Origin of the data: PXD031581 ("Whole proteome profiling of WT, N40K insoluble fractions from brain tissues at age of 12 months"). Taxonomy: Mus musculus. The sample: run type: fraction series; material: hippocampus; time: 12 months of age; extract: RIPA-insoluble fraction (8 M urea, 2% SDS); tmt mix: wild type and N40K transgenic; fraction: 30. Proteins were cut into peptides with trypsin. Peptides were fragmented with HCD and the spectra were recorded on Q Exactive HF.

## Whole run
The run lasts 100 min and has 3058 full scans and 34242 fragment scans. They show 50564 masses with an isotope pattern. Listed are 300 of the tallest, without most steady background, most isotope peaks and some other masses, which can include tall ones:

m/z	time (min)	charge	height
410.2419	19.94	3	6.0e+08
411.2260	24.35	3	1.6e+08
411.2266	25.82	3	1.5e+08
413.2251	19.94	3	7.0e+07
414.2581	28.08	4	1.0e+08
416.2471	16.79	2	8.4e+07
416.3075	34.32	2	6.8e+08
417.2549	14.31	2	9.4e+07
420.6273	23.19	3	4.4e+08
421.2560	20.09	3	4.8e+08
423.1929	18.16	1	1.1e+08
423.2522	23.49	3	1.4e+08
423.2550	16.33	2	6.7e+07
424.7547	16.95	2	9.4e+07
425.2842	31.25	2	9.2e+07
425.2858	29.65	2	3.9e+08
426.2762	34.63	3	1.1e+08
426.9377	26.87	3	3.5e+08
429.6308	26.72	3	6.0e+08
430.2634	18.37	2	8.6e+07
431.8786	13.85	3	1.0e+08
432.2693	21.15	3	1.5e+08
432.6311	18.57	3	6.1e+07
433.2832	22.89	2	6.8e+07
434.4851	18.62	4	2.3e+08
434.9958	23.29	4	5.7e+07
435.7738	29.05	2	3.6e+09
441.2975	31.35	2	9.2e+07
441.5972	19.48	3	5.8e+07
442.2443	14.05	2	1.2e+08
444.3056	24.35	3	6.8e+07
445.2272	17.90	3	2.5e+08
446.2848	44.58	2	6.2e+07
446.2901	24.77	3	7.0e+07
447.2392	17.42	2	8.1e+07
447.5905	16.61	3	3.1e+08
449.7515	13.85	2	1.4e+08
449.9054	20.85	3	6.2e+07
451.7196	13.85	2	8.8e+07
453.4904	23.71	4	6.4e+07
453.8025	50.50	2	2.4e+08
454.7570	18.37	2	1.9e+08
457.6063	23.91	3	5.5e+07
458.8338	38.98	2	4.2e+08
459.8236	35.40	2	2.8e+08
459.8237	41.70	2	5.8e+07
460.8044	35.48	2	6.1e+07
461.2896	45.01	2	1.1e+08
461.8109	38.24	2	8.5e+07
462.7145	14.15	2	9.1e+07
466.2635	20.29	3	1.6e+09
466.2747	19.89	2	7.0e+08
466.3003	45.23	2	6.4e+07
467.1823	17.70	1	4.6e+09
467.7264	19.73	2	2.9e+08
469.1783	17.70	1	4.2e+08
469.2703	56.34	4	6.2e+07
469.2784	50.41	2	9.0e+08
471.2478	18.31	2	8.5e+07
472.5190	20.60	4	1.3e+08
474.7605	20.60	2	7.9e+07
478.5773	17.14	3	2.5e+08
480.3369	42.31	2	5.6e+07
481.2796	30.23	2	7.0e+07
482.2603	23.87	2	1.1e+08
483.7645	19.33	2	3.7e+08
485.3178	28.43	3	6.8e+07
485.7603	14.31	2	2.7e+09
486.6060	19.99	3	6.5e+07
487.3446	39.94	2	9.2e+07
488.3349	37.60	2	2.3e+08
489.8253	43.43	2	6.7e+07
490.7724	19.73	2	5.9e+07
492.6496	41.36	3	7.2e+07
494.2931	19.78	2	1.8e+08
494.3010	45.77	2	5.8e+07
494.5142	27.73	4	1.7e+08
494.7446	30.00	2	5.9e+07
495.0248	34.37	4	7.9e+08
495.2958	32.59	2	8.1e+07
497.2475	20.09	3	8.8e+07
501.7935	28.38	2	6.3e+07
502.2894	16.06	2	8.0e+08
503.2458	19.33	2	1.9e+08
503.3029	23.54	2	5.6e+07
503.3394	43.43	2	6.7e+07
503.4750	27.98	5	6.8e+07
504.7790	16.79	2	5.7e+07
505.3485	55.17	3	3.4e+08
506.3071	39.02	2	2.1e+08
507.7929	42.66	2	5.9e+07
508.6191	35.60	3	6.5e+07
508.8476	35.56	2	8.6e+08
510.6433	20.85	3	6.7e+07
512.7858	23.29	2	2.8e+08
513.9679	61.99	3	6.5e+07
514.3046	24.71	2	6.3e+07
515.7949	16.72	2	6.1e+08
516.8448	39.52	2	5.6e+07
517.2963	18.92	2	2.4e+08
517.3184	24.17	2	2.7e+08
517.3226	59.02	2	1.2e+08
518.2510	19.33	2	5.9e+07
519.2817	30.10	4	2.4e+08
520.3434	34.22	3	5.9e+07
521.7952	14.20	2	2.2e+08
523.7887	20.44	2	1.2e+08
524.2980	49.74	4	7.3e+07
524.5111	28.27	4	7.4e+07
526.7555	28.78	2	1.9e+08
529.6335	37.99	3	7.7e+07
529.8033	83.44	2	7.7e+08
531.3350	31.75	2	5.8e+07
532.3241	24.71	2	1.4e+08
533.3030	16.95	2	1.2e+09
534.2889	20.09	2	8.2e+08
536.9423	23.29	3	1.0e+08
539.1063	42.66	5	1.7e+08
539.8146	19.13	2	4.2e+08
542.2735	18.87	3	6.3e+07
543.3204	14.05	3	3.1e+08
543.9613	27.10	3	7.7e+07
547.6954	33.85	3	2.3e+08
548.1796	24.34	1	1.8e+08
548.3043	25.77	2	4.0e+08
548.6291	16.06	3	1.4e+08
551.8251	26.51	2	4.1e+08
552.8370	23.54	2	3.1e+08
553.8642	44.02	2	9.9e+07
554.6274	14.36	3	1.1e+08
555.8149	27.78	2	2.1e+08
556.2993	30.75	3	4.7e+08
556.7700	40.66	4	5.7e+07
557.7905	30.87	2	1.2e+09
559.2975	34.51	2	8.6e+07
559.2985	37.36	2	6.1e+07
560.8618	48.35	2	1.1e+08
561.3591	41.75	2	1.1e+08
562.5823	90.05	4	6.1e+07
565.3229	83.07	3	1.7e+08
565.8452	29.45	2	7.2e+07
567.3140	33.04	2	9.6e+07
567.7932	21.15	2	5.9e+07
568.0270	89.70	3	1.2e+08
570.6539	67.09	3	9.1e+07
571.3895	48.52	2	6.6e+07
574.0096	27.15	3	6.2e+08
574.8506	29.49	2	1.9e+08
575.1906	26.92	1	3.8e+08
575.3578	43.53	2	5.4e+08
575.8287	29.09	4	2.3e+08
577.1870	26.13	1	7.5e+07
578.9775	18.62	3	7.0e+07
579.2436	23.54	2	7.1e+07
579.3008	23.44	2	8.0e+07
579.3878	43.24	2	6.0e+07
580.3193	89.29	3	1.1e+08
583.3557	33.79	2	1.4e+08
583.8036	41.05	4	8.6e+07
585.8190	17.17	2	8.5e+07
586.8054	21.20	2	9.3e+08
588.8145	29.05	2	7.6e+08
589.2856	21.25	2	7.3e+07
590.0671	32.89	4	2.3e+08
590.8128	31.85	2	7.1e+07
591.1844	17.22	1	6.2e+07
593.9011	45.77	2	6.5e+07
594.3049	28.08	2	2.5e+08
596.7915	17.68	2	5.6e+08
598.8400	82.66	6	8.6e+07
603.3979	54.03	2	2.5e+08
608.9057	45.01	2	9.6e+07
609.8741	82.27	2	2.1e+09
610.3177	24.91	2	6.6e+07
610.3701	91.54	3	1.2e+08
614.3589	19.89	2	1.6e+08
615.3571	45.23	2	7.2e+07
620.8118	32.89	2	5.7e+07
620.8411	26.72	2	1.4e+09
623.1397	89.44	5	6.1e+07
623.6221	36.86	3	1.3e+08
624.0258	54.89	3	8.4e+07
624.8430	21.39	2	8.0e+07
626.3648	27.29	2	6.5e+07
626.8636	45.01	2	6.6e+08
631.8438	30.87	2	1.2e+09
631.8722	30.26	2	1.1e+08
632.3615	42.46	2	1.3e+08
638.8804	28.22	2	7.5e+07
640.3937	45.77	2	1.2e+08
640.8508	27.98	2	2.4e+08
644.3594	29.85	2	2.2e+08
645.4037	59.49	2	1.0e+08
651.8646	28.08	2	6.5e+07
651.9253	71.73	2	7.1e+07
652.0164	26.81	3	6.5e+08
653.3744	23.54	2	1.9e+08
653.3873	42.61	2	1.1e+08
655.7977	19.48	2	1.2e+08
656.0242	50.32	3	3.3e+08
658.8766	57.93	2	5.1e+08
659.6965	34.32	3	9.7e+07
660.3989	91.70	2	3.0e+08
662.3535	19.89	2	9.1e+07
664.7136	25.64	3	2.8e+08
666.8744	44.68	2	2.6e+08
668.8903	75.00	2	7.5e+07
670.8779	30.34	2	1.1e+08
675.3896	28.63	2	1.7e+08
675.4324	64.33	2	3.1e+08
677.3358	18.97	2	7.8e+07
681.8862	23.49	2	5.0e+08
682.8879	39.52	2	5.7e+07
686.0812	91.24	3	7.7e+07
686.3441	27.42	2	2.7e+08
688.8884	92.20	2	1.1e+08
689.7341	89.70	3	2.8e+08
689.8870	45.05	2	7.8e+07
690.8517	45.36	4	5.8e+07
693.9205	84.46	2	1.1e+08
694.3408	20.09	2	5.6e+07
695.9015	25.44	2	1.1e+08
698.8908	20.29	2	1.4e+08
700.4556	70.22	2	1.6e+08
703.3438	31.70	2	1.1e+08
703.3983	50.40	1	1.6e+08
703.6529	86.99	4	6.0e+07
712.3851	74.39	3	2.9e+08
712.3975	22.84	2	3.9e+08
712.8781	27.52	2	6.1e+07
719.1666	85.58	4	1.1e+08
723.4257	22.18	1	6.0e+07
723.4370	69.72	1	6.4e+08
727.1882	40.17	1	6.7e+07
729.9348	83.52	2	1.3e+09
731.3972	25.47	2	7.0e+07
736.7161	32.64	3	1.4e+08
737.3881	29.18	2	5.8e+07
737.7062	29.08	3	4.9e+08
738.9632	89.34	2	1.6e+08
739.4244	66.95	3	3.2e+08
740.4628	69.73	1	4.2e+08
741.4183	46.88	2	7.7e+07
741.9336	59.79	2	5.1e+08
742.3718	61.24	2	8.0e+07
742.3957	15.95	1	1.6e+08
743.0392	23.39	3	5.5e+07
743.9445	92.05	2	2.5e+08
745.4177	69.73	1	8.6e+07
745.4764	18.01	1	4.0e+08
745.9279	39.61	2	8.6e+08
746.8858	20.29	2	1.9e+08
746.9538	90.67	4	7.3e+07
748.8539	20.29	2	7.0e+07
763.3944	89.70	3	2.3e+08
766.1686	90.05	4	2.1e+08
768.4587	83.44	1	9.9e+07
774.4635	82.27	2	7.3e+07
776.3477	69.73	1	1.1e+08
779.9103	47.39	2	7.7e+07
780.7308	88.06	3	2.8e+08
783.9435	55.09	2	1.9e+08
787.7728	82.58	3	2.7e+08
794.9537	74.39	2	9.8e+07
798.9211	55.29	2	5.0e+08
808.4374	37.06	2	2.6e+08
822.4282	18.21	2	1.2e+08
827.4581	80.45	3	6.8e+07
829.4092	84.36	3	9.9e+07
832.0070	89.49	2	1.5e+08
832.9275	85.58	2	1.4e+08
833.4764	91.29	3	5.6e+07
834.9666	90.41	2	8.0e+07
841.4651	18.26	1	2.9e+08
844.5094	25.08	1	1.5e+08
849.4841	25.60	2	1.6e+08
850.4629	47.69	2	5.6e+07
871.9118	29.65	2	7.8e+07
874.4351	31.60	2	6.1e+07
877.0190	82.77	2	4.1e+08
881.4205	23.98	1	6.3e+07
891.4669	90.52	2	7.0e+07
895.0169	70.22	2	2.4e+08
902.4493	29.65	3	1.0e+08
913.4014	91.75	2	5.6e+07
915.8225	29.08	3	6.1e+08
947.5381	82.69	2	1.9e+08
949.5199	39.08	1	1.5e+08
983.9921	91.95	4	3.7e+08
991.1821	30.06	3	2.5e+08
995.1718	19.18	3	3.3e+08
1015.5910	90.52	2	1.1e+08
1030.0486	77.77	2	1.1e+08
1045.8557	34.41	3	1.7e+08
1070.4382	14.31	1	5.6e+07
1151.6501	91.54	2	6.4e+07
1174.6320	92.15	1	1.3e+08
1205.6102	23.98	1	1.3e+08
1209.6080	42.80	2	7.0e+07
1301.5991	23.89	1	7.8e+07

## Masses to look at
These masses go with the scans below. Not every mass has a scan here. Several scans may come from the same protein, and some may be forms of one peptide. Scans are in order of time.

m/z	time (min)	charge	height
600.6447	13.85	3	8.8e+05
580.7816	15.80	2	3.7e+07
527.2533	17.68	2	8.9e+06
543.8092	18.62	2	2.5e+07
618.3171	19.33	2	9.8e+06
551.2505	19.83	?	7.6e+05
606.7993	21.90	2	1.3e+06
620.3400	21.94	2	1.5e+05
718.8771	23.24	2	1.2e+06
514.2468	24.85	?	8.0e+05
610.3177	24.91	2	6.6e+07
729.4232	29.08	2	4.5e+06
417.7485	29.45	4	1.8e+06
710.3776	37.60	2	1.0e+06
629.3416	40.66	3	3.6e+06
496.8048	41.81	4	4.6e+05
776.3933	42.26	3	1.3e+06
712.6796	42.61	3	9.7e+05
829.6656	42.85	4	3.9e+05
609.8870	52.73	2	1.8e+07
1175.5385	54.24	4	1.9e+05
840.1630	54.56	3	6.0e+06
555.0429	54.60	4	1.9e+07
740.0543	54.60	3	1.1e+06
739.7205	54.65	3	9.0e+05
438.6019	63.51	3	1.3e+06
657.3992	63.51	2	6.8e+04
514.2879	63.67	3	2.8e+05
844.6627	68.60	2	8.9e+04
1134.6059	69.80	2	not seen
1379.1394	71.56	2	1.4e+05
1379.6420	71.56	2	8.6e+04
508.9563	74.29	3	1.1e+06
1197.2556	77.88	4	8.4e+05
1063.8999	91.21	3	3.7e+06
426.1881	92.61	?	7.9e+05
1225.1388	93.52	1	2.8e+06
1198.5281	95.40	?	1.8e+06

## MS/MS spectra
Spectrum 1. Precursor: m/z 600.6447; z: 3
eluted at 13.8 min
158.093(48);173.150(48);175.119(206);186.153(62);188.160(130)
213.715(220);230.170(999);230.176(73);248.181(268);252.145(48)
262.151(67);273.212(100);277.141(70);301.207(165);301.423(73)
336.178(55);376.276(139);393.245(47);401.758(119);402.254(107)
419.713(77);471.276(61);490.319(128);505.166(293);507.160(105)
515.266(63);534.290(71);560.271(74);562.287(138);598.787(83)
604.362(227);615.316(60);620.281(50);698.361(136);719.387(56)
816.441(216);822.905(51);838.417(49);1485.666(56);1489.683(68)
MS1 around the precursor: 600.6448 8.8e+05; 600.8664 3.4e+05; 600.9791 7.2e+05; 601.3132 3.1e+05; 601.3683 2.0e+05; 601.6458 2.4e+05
Marked peaks: y1 at 376.276 | y2 at 490.319 | y3 at 604.362 | y4 at 719.387 | y5 at 816.441 | b1 at 301.207 | b2 at 402.254 | b3 at 562.287 | b8++ at 598.787 | b5-NH3 at 838.417 | b5-NH3++ at 419.713 | a1 at 273.212 | a3 at 534.290 | cleaved tag at 230.170
Peptide call: (tmt)-ATC(cam)HREPDNNK(tmt) (confidence 99%)

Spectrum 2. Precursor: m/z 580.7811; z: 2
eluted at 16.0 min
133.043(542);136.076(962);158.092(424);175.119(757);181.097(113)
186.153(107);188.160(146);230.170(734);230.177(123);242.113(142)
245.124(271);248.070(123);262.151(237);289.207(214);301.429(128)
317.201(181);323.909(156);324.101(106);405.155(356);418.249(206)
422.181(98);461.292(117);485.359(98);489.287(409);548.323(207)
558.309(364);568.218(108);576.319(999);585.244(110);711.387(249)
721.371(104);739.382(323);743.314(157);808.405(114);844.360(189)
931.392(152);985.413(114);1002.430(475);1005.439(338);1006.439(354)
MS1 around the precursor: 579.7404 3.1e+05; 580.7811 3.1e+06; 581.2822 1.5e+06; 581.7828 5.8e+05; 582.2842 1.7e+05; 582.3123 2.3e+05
Marked peaks: y1 at 175.119 | y2 at 262.151 | y3 at 422.181 | y4 at 585.244 | y6 at 743.314 | y7 at 844.360 | b1 at 317.201 | b2 at 418.249 | b3 at 489.287 | b4 at 576.319 | b5 at 739.382 | y1-NH3 at 158.092 | y2-NH3 at 245.124 | y3-NH3 at 405.155 | y4-NH3 at 568.218 | b4-H2O at 558.309 | b5-H2O at 721.371 | a1 at 289.207 | a3 at 461.292 | a4 at 548.323 | a5 at 711.387 | internal C(cam)S at 248.070 | internal YC(cam) at 324.101 | imm. C(cam) at 133.043 | imm. Y at 136.076 | cleaved tag at 230.170
Peptide call: (tmt)-STASYC(cam)SR (confidence 99%)

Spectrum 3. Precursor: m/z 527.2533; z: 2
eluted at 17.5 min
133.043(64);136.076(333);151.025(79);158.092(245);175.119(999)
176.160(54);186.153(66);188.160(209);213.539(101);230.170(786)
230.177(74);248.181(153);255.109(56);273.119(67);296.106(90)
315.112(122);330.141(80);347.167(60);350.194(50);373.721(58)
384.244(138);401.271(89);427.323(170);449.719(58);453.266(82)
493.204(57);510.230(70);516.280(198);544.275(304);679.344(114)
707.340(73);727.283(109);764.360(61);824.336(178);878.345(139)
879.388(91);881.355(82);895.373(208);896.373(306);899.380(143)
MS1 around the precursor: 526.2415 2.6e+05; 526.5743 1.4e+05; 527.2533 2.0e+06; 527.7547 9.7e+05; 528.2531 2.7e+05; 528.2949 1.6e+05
Marked peaks: -
Peptide call: no reliable match

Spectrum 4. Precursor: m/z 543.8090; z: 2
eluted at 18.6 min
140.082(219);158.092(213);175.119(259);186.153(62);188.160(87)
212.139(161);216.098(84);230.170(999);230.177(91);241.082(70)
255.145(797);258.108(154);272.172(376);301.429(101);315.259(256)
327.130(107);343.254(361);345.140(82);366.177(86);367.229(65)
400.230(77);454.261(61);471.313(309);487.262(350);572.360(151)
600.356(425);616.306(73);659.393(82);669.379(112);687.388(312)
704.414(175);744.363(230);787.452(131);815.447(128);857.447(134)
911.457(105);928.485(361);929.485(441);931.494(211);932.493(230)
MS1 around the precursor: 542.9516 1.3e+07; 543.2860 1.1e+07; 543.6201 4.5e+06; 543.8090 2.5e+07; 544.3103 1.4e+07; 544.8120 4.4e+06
Marked peaks: y1 at 175.119 | y2 at 272.172 | y3 at 400.230 | y4 at 487.262 | y5 at 616.306 | y6 at 744.363 | b1 at 343.254 | b2 at 471.313 | b3 at 600.356 | b4 at 687.388 | b5 at 815.447 | y1-NH3 at 158.092 | y2-NH3 at 255.145 | b4-H2O at 669.379 | a1 at 315.259 | a3 at 572.360 | a4 at 659.393 | a5 at 787.452 | internal SQ at 216.098 | internal QE at 258.108 | internal QES-H2O at 327.130 | internal QES at 345.140 | cleaved tag at 230.170
Peptide call: (tmt)-IQESQPR (confidence 99%)

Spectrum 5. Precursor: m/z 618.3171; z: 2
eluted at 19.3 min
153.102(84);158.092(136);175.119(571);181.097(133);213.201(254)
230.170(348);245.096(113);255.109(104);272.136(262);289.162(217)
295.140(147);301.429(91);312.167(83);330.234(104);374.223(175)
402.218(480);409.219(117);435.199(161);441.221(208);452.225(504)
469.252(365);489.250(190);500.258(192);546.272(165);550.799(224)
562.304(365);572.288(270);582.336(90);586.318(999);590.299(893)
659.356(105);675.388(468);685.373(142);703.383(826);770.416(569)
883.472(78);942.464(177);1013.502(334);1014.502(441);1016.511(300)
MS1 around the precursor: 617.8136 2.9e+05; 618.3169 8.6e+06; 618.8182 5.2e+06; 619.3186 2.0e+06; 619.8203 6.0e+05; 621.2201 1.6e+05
Marked peaks: y1 at 175.119 | y2 at 289.162 | b2 at 402.218 | b3 at 489.250 | b4 at 590.299 | b5 at 703.383 | y1-NH3 at 158.092 | y2-NH3 at 272.136 | y4-CH4SO at 469.252 | y5-CH4SO at 582.336 | y7-CH4SO at 770.416 | b4-H2O at 572.288 | b5-H2O at 685.373 | b7-CH4SO at 883.472 | a2 at 374.223 | a4 at 562.304 | a5 at 675.388 | precursor-CH4SO++ at 586.318 | cleaved tag at 230.170
Peptide call: (tmt)-GDSTLPM(ox)NR (confidence 99%)

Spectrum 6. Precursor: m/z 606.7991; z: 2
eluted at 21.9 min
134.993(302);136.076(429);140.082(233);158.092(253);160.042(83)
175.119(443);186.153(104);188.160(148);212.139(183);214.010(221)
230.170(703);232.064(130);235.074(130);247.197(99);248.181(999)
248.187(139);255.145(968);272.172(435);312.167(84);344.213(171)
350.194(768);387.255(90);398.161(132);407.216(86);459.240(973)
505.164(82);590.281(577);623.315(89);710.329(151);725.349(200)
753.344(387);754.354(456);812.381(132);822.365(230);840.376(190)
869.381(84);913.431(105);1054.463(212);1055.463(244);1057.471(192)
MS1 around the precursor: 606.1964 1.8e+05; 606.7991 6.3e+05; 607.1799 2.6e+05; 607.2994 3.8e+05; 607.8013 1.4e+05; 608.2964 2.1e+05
Marked peaks: y1 at 175.119 | y2 at 272.172 | y5 at 623.315 | y6 at 754.354 | y7 at 869.381 | b1 at 344.213 | b2 at 459.240 | b3 at 590.281 | b4 at 753.344 | b5 at 840.376 | y1-NH3 at 158.092 | y2-NH3 at 255.145 | b5-H2O at 822.365 | a4 at 725.349 | a5 at 812.381 | imm. Y at 136.076 | cleaved tag at 230.170
Peptide call: (tmt)-NN(deam)MYSTPR (confidence 99%)

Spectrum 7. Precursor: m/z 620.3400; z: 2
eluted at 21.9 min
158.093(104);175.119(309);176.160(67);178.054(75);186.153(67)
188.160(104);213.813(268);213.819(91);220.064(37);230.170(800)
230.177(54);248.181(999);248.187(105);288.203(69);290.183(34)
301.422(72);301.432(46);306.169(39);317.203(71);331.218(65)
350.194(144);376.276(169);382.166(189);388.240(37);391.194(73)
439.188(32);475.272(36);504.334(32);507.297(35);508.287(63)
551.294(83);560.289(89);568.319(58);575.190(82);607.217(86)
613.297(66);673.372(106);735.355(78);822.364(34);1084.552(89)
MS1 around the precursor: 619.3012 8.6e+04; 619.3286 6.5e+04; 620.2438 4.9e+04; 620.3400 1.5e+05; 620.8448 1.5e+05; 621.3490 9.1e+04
Marked peaks: y1 at 376.276 | b1 at 317.203 | b2 at 388.240 | b3 at 475.272 | b5 at 735.355 | cleaved tag at 230.170
Peptide call: (tmt)-SASMEEK(tmt) (confidence 90%)

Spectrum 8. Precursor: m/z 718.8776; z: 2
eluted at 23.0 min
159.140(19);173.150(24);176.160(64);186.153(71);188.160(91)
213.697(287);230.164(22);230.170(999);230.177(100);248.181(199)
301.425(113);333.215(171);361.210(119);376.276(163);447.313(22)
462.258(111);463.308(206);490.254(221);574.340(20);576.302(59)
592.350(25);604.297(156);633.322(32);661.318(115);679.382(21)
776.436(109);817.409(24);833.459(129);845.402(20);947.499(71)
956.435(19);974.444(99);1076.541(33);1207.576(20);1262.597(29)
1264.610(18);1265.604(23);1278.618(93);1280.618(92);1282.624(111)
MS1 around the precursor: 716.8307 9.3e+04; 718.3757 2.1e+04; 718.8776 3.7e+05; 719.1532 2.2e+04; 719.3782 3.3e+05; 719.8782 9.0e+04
Marked peaks: y1 at 376.276 | y2 at 463.308 | y3 at 592.350 | y4 at 679.382 | y5 at 776.436 | y6 at 833.459 | y7 at 947.499 | y8 at 1076.541 | b1 at 361.210 | b2 at 490.254 | b3 at 604.297 | b4 at 661.318 | b6 at 845.402 | b7 at 974.444 | y3-H2O at 574.340 | b7-H2O at 956.435 | a1 at 333.215 | a2 at 462.258 | a3 at 576.302 | a4 at 633.322 | a6 at 817.409 | cleaved tag at 230.170
Peptide call: (tmt)-MENGPSESK(tmt) (confidence 90%)

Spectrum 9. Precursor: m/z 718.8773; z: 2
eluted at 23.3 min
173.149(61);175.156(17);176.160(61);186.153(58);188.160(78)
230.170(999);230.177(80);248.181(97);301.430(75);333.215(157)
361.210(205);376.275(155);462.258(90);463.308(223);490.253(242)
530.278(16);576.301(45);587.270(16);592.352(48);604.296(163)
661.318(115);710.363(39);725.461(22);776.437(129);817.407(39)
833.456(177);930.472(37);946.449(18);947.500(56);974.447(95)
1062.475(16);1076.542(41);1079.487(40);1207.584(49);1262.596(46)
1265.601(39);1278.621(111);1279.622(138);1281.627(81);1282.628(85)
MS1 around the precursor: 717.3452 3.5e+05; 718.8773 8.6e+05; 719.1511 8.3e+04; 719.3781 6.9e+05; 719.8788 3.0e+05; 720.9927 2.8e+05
The same precursor as scan 8 and at about the same time. Recurring here: that scan's b7, y1, y2, y3, y5, y6, y7 and y8.
Marked peaks: y1 at 376.275 | y2 at 463.308 | y3 at 592.352 | y5 at 776.437 | y6 at 833.456 | y7 at 947.500 | y8 at 1076.542 | b1 at 361.210 | b2 at 490.253 | b3 at 604.296 | b4 at 661.318 | b7 at 974.447 | y7-NH3 at 930.472 | b3-NH3 at 587.270 | a1 at 333.215 | a2 at 462.258 | a3 at 576.301 | a7 at 946.449 | precursor-NH3++ at 710.363 | cleaved tag at 230.170
Peptide call: (tmt)-MENGPSESK(tmt) (confidence 90%)

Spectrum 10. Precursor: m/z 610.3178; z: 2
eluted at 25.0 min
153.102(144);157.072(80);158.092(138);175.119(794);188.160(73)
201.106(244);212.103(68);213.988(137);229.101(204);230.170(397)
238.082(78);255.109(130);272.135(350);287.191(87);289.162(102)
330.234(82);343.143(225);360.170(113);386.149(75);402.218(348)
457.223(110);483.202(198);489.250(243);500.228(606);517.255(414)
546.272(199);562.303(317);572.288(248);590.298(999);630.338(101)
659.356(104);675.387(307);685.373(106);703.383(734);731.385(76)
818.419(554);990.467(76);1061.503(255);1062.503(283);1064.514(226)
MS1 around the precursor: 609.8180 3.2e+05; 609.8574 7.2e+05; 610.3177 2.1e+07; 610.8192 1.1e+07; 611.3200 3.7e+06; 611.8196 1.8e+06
Against scan 5, this peptide measures about 16.00 Da lighter. Recurring here: that scan's b2, b3, b4, b5, y1 and y2.
Marked peaks: y1 at 175.119 | y2 at 289.162 | y4 at 517.255 | y5 at 630.338 | y6 at 731.385 | y7 at 818.419 | b1 at 287.191 | b2 at 402.218 | b3 at 489.250 | b4 at 590.298 | b5 at 703.383 | y1-NH3 at 158.092 | y2-NH3 at 272.135 | y4-NH3 at 500.228 | b4-H2O at 572.288 | b5-H2O at 685.373 | a4 at 562.303 | a5 at 675.387 | internal PM-CO at 201.106 | internal PM at 229.101 | internal PMN at 343.143 | cleaved tag at 230.170
Peptide call: (tmt)-GDSTLPMNR (confidence 99%)

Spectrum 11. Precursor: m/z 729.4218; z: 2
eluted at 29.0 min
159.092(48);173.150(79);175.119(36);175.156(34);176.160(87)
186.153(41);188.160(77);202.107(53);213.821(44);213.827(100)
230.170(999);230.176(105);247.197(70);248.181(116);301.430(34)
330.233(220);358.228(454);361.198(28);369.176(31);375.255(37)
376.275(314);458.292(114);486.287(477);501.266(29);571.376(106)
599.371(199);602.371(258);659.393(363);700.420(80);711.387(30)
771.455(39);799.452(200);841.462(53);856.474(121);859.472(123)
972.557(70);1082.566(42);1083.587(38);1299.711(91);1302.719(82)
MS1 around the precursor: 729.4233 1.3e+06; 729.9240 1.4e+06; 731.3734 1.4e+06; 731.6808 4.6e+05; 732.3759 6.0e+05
Marked peaks: y1 at 376.275 | y3 at 602.371 | y4 at 659.393 | y6 at 859.472 | y7 at 972.557 | b1 at 358.228 | b2 at 486.287 | b3 at 599.371 | b5 at 799.452 | b6 at 856.474 | b8 at 1082.566 | y6-H2O at 841.462 | y8-NH3 at 1083.587 | b4-NH3 at 711.387 | a1 at 330.233 | a2 at 458.292 | a3 at 571.376 | a5 at 771.455 | cleaved tag at 230.170
Peptide call: (tmt)-QQLEAGPEK(tmt) (confidence 99%)

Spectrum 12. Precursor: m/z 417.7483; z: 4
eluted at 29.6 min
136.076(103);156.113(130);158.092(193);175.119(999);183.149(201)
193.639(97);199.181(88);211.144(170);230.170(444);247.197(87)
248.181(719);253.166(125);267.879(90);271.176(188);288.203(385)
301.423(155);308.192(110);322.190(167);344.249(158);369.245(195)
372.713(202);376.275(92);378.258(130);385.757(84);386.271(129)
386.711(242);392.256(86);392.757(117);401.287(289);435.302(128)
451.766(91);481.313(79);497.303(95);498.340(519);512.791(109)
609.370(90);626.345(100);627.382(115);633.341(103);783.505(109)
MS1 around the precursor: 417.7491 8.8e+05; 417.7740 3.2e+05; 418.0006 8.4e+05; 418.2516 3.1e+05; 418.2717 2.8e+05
Marked peaks: y1 at 175.119 | y2 at 288.203 | y3 at 401.287 | y4 at 498.340 | y5 at 627.382 | b1 at 386.271 | b1++ at 193.639 | b3++ at 322.190 | b4++ at 386.711 | y1-NH3 at 158.092 | y2-NH3 at 271.176 | y4-NH3 at 481.313 | y5-H2O at 609.370 | y10-NH3++ at 633.341 | b2-NH3 at 497.303 | b3-NH3 at 626.345 | b6-NH3++ at 512.791 | internal PL-CO at 183.149 | internal PL at 211.144 | cleaved tag at 230.170
Peptide call: (tmt)-RQEELREPLLR (confidence 99%)

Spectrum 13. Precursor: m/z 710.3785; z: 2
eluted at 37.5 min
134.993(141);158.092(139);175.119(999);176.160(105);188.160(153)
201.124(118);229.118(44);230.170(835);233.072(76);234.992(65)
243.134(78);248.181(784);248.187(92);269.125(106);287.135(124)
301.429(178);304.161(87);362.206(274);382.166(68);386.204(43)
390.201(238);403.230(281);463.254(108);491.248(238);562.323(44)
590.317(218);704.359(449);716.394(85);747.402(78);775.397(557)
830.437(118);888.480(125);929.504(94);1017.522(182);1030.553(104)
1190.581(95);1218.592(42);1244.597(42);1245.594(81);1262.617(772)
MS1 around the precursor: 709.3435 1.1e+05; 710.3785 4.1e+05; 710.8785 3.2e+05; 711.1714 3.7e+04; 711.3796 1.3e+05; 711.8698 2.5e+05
Marked peaks: y1 at 175.119 | y2 at 304.161 | y3 at 403.230 | y6 at 716.394 | y7 at 830.437 | y8 at 929.504 | y9 at 1030.553 | b1 at 390.201 | b2 at 491.248 | b3 at 590.317 | b4 at 704.359 | b5 at 775.397 | b6 at 888.480 | b7 at 1017.522 | y1-NH3 at 158.092 | y2-NH3 at 287.135 | y3-NH3 at 386.204 | a1 at 362.206 | a2 at 463.254 | a3 at 562.323 | a5 at 747.402 | internal TV at 201.124 | internal EV at 229.118 | internal LE at 243.134 | cleaved tag at 230.170
Peptide call: (tmt)-C(cam)TVNALEVER (confidence 99%)

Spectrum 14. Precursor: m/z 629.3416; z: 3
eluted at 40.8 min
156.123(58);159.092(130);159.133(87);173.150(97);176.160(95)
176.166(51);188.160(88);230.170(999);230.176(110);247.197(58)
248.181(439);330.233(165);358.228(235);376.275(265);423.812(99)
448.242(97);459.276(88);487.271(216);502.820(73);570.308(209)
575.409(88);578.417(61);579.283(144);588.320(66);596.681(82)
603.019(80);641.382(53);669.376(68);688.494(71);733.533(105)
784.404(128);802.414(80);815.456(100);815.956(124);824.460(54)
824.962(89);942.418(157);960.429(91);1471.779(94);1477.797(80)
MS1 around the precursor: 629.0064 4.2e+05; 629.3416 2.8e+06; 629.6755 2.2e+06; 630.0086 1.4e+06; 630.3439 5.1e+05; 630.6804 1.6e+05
Marked peaks: -
Peptide call: unknown

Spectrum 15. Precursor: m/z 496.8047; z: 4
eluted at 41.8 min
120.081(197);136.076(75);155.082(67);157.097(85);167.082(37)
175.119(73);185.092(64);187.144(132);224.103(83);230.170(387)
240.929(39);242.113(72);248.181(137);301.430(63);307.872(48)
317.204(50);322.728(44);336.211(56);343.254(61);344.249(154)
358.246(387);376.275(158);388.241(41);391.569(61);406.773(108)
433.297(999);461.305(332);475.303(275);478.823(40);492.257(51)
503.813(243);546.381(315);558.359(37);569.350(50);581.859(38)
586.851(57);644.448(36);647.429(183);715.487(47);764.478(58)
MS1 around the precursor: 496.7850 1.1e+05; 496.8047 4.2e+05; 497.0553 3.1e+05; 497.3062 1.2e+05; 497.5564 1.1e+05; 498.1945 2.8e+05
Marked peaks: y1 at 376.275 | y2 at 433.297 | y3 at 546.381 | y4 at 647.429 | b2 at 644.448 | b2++ at 322.728 | b3 at 715.487 | b3++ at 358.246 | b4++ at 406.773 | b5++ at 475.303 | b5+++ at 317.204 | b6++ at 503.813 | b6+++ at 336.211 | b8-H2O++ at 586.851 | internal GP at 155.082 | internal PS-CO at 157.097 | internal PS-H2O at 167.082 | internal PS at 185.092 | internal GPS-H2O at 224.103 | internal GPS at 242.113 | imm. F at 120.081 | cleaved tag at 230.170
Peptide call: (tmt)-GK(tmt)APHGPSFTIGK(tmt) (confidence 99%)

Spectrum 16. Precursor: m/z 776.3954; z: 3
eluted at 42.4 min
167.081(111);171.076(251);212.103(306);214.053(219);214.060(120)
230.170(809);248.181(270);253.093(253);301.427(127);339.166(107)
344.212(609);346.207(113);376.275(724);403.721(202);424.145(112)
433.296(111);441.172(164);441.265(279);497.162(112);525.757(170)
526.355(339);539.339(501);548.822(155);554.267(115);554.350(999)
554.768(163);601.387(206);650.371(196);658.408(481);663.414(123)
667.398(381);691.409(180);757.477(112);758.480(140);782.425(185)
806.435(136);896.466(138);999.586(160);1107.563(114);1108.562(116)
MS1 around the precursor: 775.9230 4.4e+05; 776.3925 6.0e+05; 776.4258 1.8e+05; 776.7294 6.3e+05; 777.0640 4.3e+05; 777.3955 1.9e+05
Marked peaks: y1 at 376.275 | y2 at 539.339 | y3 at 667.398 | y4 at 782.425 | y5 at 896.466 | y7 at 1107.563 | b1 at 344.212 | b2 at 441.265 | b3 at 554.350 | b4 at 691.409 | b4++ at 346.207 | b5 at 806.435 | b5++ at 403.721 | b7++ at 525.757 | b8++ at 554.267 | y3-NH3 at 650.371 | a3 at 526.355 | a4 at 663.414 | internal PN at 212.103 | internal HN(deam) at 253.093 | internal PNND at 441.172 | internal HN(deam)ED at 497.162 | cleaved tag at 230.170 | y7 iso1 at 1108.562
Peptide call: (tmt)-NPLHN(deam)EDGLPNNDQYK(tmt) (confidence 99%)

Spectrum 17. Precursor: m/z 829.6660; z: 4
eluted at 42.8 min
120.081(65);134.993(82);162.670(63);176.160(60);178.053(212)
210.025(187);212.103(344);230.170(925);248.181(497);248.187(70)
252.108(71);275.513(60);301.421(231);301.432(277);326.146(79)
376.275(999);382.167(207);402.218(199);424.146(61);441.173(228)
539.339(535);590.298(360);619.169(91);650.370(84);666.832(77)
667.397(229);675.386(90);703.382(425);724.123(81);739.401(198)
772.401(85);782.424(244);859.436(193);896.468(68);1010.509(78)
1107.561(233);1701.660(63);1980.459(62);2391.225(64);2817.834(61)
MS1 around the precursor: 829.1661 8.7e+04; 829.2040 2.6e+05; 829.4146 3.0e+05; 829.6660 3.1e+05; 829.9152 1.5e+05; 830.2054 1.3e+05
Marked peaks: y1 at 376.275 | y2 at 539.339 | y3 at 667.397 | y4 at 782.424 | y5 at 896.468 | y6 at 1010.509 | y7 at 1107.561 | b2 at 402.218 | b4 at 590.298 | b5 at 703.382 | y3-NH3 at 650.370 | a5 at 675.386 | internal NP at 212.103 | internal HN at 252.108 | internal PNN at 326.146 | internal PNND at 441.173 | cleaved tag at 230.170
Peptide call: (tmt)-GDSTLPM(ox)NRNPLHNEDGLPNNDQYK(tmt) via the M+2 peak (confidence 45%); alternatively (tmt)-GDSTLP(ox)MNRNPLHNEDGLPNNDQYK(tmt) via the M+2 peak (confidence 15%); alternatively (tmt)-GDSTLPMNRNP(ox)LHNEDGLPNNDQYK(tmt) via the M+2 peak (confidence 15%); alternatively none of these (confidence 25%)

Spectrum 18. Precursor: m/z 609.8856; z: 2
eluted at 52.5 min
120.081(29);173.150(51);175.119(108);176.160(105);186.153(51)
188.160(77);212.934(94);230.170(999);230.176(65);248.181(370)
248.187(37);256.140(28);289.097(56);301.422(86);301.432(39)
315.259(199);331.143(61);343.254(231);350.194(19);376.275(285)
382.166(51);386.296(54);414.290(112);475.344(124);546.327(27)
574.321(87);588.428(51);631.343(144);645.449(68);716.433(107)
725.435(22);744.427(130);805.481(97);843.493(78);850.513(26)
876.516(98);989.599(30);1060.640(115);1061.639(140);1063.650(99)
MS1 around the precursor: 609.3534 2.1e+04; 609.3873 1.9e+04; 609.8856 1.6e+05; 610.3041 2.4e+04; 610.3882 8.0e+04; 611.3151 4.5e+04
Marked peaks: y1 at 376.275 | y2 at 475.344 | y3 at 588.428 | y4 at 645.449 | y5 at 805.481 | y6 at 876.516 | b1 at 343.254 | b2 at 414.290 | b3 at 574.321 | b4 at 631.343 | b5 at 744.427 | b6 at 843.493 | a1 at 315.259 | a2 at 386.296 | a3 at 546.327 | a5 at 716.433 | internal AC(cam)G at 289.097 | internal C(cam)GL at 331.143 | cleaved tag at 230.170
Peptide call: (tmt)-LAC(cam)GLVK(tmt) (confidence 99%)

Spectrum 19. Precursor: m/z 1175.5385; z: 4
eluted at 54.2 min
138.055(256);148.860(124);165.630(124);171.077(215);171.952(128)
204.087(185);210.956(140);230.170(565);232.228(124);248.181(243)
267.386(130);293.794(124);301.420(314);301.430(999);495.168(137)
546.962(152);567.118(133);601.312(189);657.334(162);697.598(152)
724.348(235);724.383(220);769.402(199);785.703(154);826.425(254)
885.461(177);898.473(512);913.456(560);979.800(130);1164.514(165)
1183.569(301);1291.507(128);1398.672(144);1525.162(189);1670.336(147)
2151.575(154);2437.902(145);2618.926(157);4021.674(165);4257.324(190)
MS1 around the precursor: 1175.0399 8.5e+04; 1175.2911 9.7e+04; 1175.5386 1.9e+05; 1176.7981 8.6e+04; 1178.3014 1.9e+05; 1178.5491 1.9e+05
Marked peaks: -
Peptide call: unassigned

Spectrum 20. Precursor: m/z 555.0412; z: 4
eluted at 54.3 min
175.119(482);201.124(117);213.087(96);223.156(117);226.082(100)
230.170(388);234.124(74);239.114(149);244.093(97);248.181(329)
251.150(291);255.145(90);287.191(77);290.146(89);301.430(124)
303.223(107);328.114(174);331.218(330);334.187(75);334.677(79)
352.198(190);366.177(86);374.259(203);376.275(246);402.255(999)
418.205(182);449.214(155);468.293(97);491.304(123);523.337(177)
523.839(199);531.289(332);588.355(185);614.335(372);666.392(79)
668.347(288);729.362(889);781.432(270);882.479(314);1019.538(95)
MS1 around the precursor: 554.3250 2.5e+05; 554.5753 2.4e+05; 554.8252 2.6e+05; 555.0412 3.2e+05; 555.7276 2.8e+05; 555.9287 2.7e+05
Marked peaks: y1 at 175.119 | y2 at 290.146 | y3 at 418.205 | y4 at 531.289 | y5 at 668.347 | y5++ at 334.677 | y6 at 781.432 | y7 at 882.479 | y8 at 1019.538 | b1 at 331.218 | b2 at 402.255 | b4 at 614.335 | b5 at 729.362 | a1 at 303.223 | a2 at 374.259 | internal PD at 213.087 | internal LH-CO at 223.156 | internal HT at 239.114 | internal QD at 244.093 | internal LH at 251.150 | internal PDD at 328.114 | internal LHT-H2O at 334.187 | internal LHT at 352.198 | internal DLH at 366.177 | cleaved tag at 230.170
Peptide call: (tmt)-TAPDDLQDLHTLHLQDR (confidence 99%)

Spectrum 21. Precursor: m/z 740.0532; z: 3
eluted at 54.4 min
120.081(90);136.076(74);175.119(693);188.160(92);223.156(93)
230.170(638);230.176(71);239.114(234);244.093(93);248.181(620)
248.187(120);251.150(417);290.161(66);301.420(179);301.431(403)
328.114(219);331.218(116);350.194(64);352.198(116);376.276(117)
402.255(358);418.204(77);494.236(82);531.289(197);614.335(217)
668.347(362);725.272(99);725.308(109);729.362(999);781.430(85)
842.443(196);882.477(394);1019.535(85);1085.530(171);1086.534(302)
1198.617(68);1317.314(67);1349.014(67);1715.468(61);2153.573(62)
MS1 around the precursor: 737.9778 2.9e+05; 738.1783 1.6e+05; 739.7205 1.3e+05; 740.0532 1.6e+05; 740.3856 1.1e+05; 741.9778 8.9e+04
Marked peaks: y1 at 175.119 | y3 at 418.204 | y4 at 531.289 | y5 at 668.347 | y6 at 781.430 | y7 at 882.477 | y8 at 1019.535 | b1 at 331.218 | b2 at 402.255 | b4 at 614.335 | b5 at 729.362 | b6 at 842.443 | b8 at 1085.530 | b9 at 1198.617 | internal LH-CO at 223.156 | internal HT at 239.114 | internal QD at 244.093 | internal LH at 251.150 | internal PDD at 328.114 | internal LHT at 352.198 | internal QDLH at 494.236 | cleaved tag at 230.170 | b8 iso1 at 1086.534
Peptide call: (tmt)-TAPDDLQDLHTLHLQDR via the M+1 peak (confidence 99%)

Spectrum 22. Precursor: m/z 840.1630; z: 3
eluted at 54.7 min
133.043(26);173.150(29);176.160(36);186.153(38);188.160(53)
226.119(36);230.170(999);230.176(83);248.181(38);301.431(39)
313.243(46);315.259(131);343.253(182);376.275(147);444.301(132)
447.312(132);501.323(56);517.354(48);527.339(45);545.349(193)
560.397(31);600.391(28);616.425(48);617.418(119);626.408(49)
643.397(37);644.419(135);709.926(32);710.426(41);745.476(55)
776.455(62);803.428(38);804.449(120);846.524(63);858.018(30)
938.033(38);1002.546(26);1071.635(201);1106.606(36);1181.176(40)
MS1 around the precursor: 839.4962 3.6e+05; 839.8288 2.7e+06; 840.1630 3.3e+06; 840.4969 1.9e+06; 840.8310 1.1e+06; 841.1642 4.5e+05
Marked peaks: y1 at 376.275 | y2 at 447.312 | y3 at 560.397 | y4 at 617.418 | y5 at 745.476 | y6 at 846.524 | y8 at 1071.635 | b1 at 343.253 | b2 at 444.301 | b3 at 545.349 | b4 at 644.419 | b5 at 804.449 | b7 at 1002.546 | y4-NH3 at 600.391 | b3-H2O at 527.339 | b4-H2O at 626.408 | a1 at 315.259 | a3 at 517.354 | a4 at 616.425 | a5 at 776.455 | internal PQ at 226.119 | internal PTSK(tmt) at 643.397 | imm. C(cam) at 133.043 | cleaved tag at 230.170
Peptide call: (tmt)-LTTVC(cam)PTSK(tmt)PQTQGLAK(tmt) via the M+1 peak (confidence 90%)

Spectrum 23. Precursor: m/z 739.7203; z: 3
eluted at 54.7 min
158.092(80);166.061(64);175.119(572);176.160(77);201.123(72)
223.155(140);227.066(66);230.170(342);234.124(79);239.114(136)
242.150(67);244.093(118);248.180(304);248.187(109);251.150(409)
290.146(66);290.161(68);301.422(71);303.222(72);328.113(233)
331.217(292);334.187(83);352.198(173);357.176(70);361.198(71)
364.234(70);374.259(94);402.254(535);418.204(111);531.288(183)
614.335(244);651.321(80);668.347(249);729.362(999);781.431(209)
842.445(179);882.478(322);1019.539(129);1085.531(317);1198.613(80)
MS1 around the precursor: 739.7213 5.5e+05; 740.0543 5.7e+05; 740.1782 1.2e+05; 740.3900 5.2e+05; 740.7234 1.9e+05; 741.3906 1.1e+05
Same neutral mass as scan 20, in a different charge state and at about the same time. Shared peaks include that scan's y1, y2, y3, y4, y5, y6, y7 and y8.
Marked peaks: y1 at 175.119 | y2 at 290.146 | y3 at 418.204 | y4 at 531.288 | y5 at 668.347 | y6 at 781.431 | y7 at 882.478 | y8 at 1019.539 | b1 at 331.217 | b2 at 402.254 | b4 at 614.335 | b5 at 729.362 | b6 at 842.445 | b8 at 1085.531 | b9 at 1198.613 | y1-NH3 at 158.092 | y5-NH3 at 651.321 | a1 at 303.222 | a2 at 374.259 | internal LH-CO at 223.155 | internal HT at 239.114 | internal LQ at 242.150 | internal QD at 244.093 | internal LH at 251.150 | internal PDD at 328.113 | internal LHT-H2O at 334.187 | internal LHT at 352.198 | internal DLQ at 357.176 | internal LHL at 364.234 | cleaved tag at 230.170
Peptide call: (tmt)-TAPDDLQDLHTLHLQDR (confidence 99%)

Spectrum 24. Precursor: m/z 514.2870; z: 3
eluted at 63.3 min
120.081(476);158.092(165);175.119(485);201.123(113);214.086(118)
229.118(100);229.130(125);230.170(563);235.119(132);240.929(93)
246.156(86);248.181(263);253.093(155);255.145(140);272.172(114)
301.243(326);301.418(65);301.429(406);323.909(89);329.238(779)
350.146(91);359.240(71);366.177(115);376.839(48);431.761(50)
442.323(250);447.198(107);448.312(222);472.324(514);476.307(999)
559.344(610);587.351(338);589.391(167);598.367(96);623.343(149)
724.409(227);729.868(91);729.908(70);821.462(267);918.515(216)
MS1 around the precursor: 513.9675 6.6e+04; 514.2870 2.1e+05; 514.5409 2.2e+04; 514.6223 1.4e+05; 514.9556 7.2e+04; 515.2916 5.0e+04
Marked peaks: y1 at 175.119 | y2 at 246.156 | y3 at 359.240 | y4 at 472.324 | y5 at 587.351 | y6 at 724.409 | y7 at 821.462 | y8 at 918.515 | b1 at 329.238 | b2 at 476.307 | b3 at 623.343 | y1-NH3 at 158.092 | y2-NH3 at 229.130 | b3-CH4SO at 559.344 | a1 at 301.243 | a2 at 448.312 | internal DL-CO at 201.123 | internal DL at 229.118 | internal PH at 235.119 | internal HD at 253.093 | internal PHD at 350.146 | internal HDL at 366.177 | internal PPHD at 447.198 | imm. F at 120.081 | cleaved tag at 230.170
Peptide call: (tmt)-VFM(ox)PPHDLLAR (confidence 99%)

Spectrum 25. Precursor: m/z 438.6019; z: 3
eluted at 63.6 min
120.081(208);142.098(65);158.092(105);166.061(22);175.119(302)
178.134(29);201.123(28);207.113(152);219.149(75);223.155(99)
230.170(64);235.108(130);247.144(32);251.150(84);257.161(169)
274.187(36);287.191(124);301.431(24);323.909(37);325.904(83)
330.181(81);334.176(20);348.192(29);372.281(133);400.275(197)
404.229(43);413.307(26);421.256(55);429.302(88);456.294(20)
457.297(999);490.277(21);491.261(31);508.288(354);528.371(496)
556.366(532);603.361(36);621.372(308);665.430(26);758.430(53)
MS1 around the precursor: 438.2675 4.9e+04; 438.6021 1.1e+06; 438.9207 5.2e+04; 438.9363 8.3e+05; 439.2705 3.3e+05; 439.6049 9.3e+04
Marked peaks: y1 at 175.119 | y2 at 274.187 | y3 at 421.256 | y4 at 508.288 | y5 at 621.372 | y6 at 758.430 | b1 at 287.191 | b2 at 400.275 | b3 at 457.297 | b4 at 556.366 | y1-NH3 at 158.092 | y2-NH3 at 257.161 | y3-NH3 at 404.229 | y4-H2O at 490.277 | y4-NH3 at 491.261 | y5-H2O at 603.361 | a2 at 372.281 | a3 at 429.302 | a4 at 528.371 | internal LS at 201.123 | internal SF-CO at 207.113 | internal FV-CO at 219.149 | internal HL-CO at 223.155 | internal SF at 235.108 | internal FV at 247.144 | internal HL at 251.150 | internal LSF-H2O at 330.181 | internal SFV at 334.176 | internal LSF at 348.192 | imm. F at 120.081 | cleaved tag at 230.170
Peptide call: (tmt)-GLGVHLSFVR (confidence 99%)

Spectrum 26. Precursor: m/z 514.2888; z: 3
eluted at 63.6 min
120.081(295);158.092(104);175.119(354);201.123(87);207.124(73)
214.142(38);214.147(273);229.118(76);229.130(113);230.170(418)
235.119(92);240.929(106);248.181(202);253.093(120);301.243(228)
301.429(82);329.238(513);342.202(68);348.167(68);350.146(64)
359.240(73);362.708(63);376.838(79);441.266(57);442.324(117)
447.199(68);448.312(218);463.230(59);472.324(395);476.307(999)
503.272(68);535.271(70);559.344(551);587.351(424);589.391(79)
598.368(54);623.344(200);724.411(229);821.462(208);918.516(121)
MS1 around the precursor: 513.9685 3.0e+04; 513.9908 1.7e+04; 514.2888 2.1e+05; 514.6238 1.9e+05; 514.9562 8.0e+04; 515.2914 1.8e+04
Same precursor as scan 24 and at about the same time. Shared peaks include scan 24's b3, y1, y3, y4, y5, y6, y7 and y8.
Marked peaks: y1 at 175.119 | y3 at 359.240 | y4 at 472.324 | y5 at 587.351 | y6 at 724.411 | y6++ at 362.708 | y7 at 821.462 | y8 at 918.516 | b1 at 329.238 | b2 at 476.307 | b3 at 623.344 | b7++ at 535.271 | y1-NH3 at 158.092 | y2-NH3 at 229.130 | b3-CH4SO at 559.344 | a1 at 301.243 | a2 at 448.312 | internal DL-CO at 201.123 | internal PH-CO at 207.124 | internal DL at 229.118 | internal PH at 235.119 | internal HD at 253.093 | internal DLL at 342.202 | internal PHD at 350.146 | internal PPHD at 447.199 | internal PHDL at 463.230 | imm. F at 120.081 | cleaved tag at 230.170
Peptide call: (tmt)-VFM(ox)PPHDLLAR (confidence 99%)

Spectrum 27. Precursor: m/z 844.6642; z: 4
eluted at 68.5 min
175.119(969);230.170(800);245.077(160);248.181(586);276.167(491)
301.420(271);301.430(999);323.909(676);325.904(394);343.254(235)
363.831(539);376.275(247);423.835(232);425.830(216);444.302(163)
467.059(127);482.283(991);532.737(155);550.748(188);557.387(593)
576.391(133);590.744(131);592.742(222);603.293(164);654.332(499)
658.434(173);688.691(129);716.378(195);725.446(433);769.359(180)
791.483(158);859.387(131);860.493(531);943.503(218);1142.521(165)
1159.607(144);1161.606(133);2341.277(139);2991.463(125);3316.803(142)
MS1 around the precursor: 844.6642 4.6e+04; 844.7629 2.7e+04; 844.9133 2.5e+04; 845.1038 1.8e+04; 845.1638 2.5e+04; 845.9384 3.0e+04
Marked peaks: y1 at 175.119 | y4 at 482.283 | y6 at 654.332 | y7 at 769.359 | b1 at 343.254 | b2 at 444.302 | b3 at 557.387 | b4 at 658.434 | b6 at 860.493 | b9-H2O at 1159.607 | cleaved tag at 230.170
Peptide call: (tmt)-LTLTSDESTLIEDGNGRSDGSLDDGDGIHR via the M+1 peak (confidence 80%); alternatively (tmt)-LTLTSDESTLIEDGN(deam)GRSDGSLDDGDGIHR (confidence 5%)

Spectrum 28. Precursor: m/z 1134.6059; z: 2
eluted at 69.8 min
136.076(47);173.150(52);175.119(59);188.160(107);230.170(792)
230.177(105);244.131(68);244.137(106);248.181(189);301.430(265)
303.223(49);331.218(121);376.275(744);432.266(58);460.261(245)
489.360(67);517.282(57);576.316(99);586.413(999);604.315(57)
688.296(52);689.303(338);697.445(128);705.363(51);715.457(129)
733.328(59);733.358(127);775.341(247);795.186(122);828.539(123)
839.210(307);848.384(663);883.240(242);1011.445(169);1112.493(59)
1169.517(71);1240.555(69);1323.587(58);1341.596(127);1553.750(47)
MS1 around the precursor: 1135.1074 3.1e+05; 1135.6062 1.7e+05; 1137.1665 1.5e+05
Marked peaks: y1 at 376.275 | y2 at 489.360 | y3 at 586.413 | y4 at 715.457 | y5 at 828.539 | b1 at 331.218 | b2 at 460.261 | b3 at 517.282 | b4 at 604.315 | b5 at 733.358 | b6 at 848.384 | b7 at 1011.445 | b8 at 1112.493 | b9 at 1169.517 | b10 at 1240.555 | b11 at 1341.596 | b13 at 1553.750 | y4-H2O at 697.445 | b11-H2O at 1323.587 | a1 at 303.223 | a2 at 432.266 | a4 at 576.316 | a5 at 705.363 | imm. Y at 136.076 | cleaved tag at 230.170
Peptide call: (tmt)-TEGSEDYTGATVIEPLK(tmt) (confidence 99%)

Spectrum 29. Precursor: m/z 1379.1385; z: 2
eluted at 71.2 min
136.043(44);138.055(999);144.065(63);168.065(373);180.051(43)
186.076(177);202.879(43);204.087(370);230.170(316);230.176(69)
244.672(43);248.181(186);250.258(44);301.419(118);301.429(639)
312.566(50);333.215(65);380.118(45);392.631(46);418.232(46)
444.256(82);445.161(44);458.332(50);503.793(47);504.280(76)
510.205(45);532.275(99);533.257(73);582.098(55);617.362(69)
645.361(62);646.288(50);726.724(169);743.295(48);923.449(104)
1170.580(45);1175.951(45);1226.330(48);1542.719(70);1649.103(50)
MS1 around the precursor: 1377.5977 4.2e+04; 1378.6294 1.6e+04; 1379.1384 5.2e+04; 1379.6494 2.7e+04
Marked peaks: y4 at 444.256 | b2 at 418.232 | b3 at 532.275 | b4 at 645.361 | b6 at 923.449 | a1 at 333.215 | a3 at 504.280 | a4 at 617.362 | cleaved tag at 230.170
Peptide call: (tmt)-MGNLYDIDEDQM(ox)LQETGNPATR via the M+1 peak (confidence 50%); alternatively none of these (confidence 50%)

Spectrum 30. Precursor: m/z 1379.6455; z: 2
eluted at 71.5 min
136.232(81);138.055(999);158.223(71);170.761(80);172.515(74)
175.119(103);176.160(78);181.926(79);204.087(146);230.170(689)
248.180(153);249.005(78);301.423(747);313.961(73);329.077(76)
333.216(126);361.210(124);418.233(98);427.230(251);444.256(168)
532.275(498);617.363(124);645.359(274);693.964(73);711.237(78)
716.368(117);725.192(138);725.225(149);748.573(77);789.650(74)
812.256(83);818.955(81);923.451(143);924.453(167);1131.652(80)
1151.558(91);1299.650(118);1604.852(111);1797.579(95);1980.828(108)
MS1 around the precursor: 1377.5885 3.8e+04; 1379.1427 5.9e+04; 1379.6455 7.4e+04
Marked peaks: y1 at 175.119 | y4 at 444.256 | y7 at 716.368 | b1 at 361.210 | b2 at 418.233 | b3 at 532.275 | b4 at 645.359 | b6 at 923.451 | b8 at 1151.558 | y4-NH3 at 427.230 | a1 at 333.216 | a4 at 617.363 | cleaved tag at 230.170 | b6 iso1 at 924.453
Peptide call: (tmt)-MGNLYDIDEDQM(ox)LQETGNPATR via the M+2 peak (confidence 90%)

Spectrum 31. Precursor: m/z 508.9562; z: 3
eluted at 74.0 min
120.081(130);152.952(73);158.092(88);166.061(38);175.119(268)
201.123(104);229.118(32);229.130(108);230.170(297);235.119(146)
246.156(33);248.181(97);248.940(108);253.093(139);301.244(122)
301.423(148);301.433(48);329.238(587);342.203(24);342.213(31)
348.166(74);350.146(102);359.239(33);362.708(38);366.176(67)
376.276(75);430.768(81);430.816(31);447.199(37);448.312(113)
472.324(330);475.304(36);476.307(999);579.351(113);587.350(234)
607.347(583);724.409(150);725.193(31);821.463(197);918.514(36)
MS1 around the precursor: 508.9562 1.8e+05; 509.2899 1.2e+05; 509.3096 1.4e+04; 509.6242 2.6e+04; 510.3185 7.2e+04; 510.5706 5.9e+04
Relative to scan 24, this peptide measures about 15.99 Da lighter. Shared peaks include scan 24's y1, y2, y3, y4, y5, y6, y7 and y8. Shifted by that mass: that scan's b3 to 607.347.
Marked peaks: y1 at 175.119 | y2 at 246.156 | y3 at 359.239 | y4 at 472.324 | y5 at 587.350 | y6 at 724.409 | y6++ at 362.708 | y7 at 821.463 | y8 at 918.514 | b1 at 329.238 | b2 at 476.307 | b3 at 607.347 | y1-NH3 at 158.092 | y2-NH3 at 229.130 | y3-NH3 at 342.213 | a1 at 301.244 | a2 at 448.312 | a3 at 579.351 | internal DL-CO at 201.123 | internal DL at 229.118 | internal PH at 235.119 | internal HD at 253.093 | internal DLL at 342.203 | internal PHD at 350.146 | internal HDL at 366.176 | internal PPHD at 447.199 | imm. F at 120.081 | cleaved tag at 230.170
Peptide call: (tmt)-VFMPPHDLLAR (confidence 99%)

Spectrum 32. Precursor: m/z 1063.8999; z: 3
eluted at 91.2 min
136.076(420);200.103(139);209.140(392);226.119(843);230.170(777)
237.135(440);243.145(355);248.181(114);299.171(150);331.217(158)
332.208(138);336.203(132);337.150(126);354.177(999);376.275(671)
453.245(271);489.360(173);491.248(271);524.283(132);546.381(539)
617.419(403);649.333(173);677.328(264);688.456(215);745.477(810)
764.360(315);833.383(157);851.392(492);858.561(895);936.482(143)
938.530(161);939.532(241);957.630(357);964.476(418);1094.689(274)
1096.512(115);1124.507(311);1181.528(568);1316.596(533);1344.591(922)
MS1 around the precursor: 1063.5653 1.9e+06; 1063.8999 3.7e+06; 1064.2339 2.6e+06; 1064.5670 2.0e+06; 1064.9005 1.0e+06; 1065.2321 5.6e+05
Marked peaks: y1 at 376.275 | y2 at 489.360 | y3 at 546.381 | y4 at 617.419 | y5 at 688.456 | y6 at 745.477 | y7 at 858.561 | y8 at 957.630 | y9 at 1094.689 | b1 at 331.217 | b2 at 491.248 | b3 at 677.328 | b4 at 764.360 | b5 at 851.392 | b6 at 964.476 | b7 at 1124.507 | b8 at 1181.528 | b9 at 1344.591 | b5-H2O at 833.383 | a3 at 649.333 | a6 at 936.482 | a7 at 1096.512 | a9 at 1316.596 | internal AQ at 200.103 | internal VH-CO at 209.140 | internal PQ at 226.119 | internal VH at 237.135 | internal QVA at 299.171 | internal VHV at 336.203 | internal PQQ at 354.177 | internal PQQV at 453.245 | internal PQQVA at 524.283 | imm. Y at 136.076 | cleaved tag at 230.170
Peptide call: (tmt)-TC(cam)WSSLC(cam)GYPQQVAQVHVLGAAGLK(tmt) via the M+1 peak (confidence 98%)

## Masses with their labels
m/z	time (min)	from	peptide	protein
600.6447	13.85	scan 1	(tmt)-ATC(cam)HREPDNNK(tmt)	Grin2a
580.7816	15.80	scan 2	(tmt)-STASYC(cam)SR	Grin2a
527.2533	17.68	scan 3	unknown	-
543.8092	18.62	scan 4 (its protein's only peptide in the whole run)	(tmt)-IQESQPR	Serinc1 (rests on one peptide)
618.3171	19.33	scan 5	(tmt)-GDSTLPM(ox)NR	Grin2a
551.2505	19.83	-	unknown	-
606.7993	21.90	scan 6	(tmt)-NN(deam)MYSTPR	Grin2a
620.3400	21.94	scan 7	(tmt)-SASMEEK(tmt)	Upf2
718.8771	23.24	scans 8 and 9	(tmt)-MENGPSESK(tmt)	Dmxl2
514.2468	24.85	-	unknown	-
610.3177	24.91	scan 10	(tmt)-GDSTLPMNR	Grin2a
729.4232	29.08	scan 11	(tmt)-QQLEAGPEK(tmt)	Rasgef1a
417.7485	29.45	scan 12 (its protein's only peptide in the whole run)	(tmt)-RQEELREPLLR	Tchh (rests on one peptide)
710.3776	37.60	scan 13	(tmt)-C(cam)TVNALEVER	-
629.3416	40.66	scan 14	unknown	-
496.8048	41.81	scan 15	(tmt)-GK(tmt)APHGPSFTIGK(tmt)	Grin2a
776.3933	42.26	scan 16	(tmt)-NPLHN(deam)EDGLPNNDQYK(tmt)	Grin2a
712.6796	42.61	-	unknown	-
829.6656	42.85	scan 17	(tmt)-GDSTLPM(ox)NRNPLHNEDGLPNNDQYK(tmt) via the M+2 peak (only a guess)	Grin2a, if the peptide is right
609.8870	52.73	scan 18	(tmt)-LAC(cam)GLVK(tmt)	Capn5
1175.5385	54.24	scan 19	unknown	-
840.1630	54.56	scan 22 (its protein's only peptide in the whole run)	(tmt)-LTTVC(cam)PTSK(tmt)PQTQGLAK(tmt) via the M+1 peak	Src (rests on one peptide)
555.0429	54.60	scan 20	(tmt)-TAPDDLQDLHTLHLQDR	Capn5
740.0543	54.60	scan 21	(tmt)-TAPDDLQDLHTLHLQDR via the M+1 peak	Capn5
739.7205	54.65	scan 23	(tmt)-TAPDDLQDLHTLHLQDR	Capn5
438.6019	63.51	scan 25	(tmt)-GLGVHLSFVR	Arfgap1
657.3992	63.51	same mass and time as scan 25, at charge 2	(tmt)-GLGVHLSFVR	Arfgap1
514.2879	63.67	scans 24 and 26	(tmt)-VFM(ox)PPHDLLAR	Rasgef1a
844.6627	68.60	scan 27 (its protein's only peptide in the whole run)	(tmt)-LTLTSDESTLIEDGNGRSDGSLDDGDGIHR via the M+1 peak (uncertain)	Serinc1 (rests on one peptide)
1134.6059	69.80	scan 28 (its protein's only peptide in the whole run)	(tmt)-TEGSEDYTGATVIEPLK(tmt)	Pold1 (rests on one peptide)
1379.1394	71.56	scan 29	(tmt)-MGNLYDIDEDQM(ox)LQETGNPATR via the M+1 peak (uncertain)	Grin2a, if the peptide is right
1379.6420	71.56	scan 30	(tmt)-MGNLYDIDEDQM(ox)LQETGNPATR via the M+2 peak	Grin2a
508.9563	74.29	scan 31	(tmt)-VFMPPHDLLAR	Rasgef1a
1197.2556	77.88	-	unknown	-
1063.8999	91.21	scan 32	(tmt)-TC(cam)WSSLC(cam)GYPQQVAQVHVLGAAGLK(tmt) via the M+1 peak	Capn5
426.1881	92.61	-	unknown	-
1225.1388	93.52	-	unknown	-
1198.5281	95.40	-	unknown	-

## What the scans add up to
- Scans 1, 2, 5, 6, 10, 15, 16 and 30: 7 peptides of Glutamate receptor ionotropic, NMDA 2A (Grin2a, P35436). These scans cover residues 591-603, 1068-1078, 1161-1185, 1242-1263, 1407-1414 and 1436-1443 of its 1464 residues. Scans 17 and 29 may belong here too.
- Scans 4 and 27: 2 peptides of Serine incorporator 1 (Serinc1, Q9QZI8). These scans cover residues 252-258 and 344-373 of its 453 residues.
- Scans 11, 24, 26 and 31: 2 peptides of RasGEF domain family, member 1A (Rasgef1a, A0A0N4SVR5). These scans cover residues 87-97 and 107-115 of its 498 residues.
- Scans 18, 20, 21, 23 and 32: 3 peptides of Calpain-5 (Capn5, O08688). These scans cover residues 244-250, 506-530 and 599-615 of its 640 residues.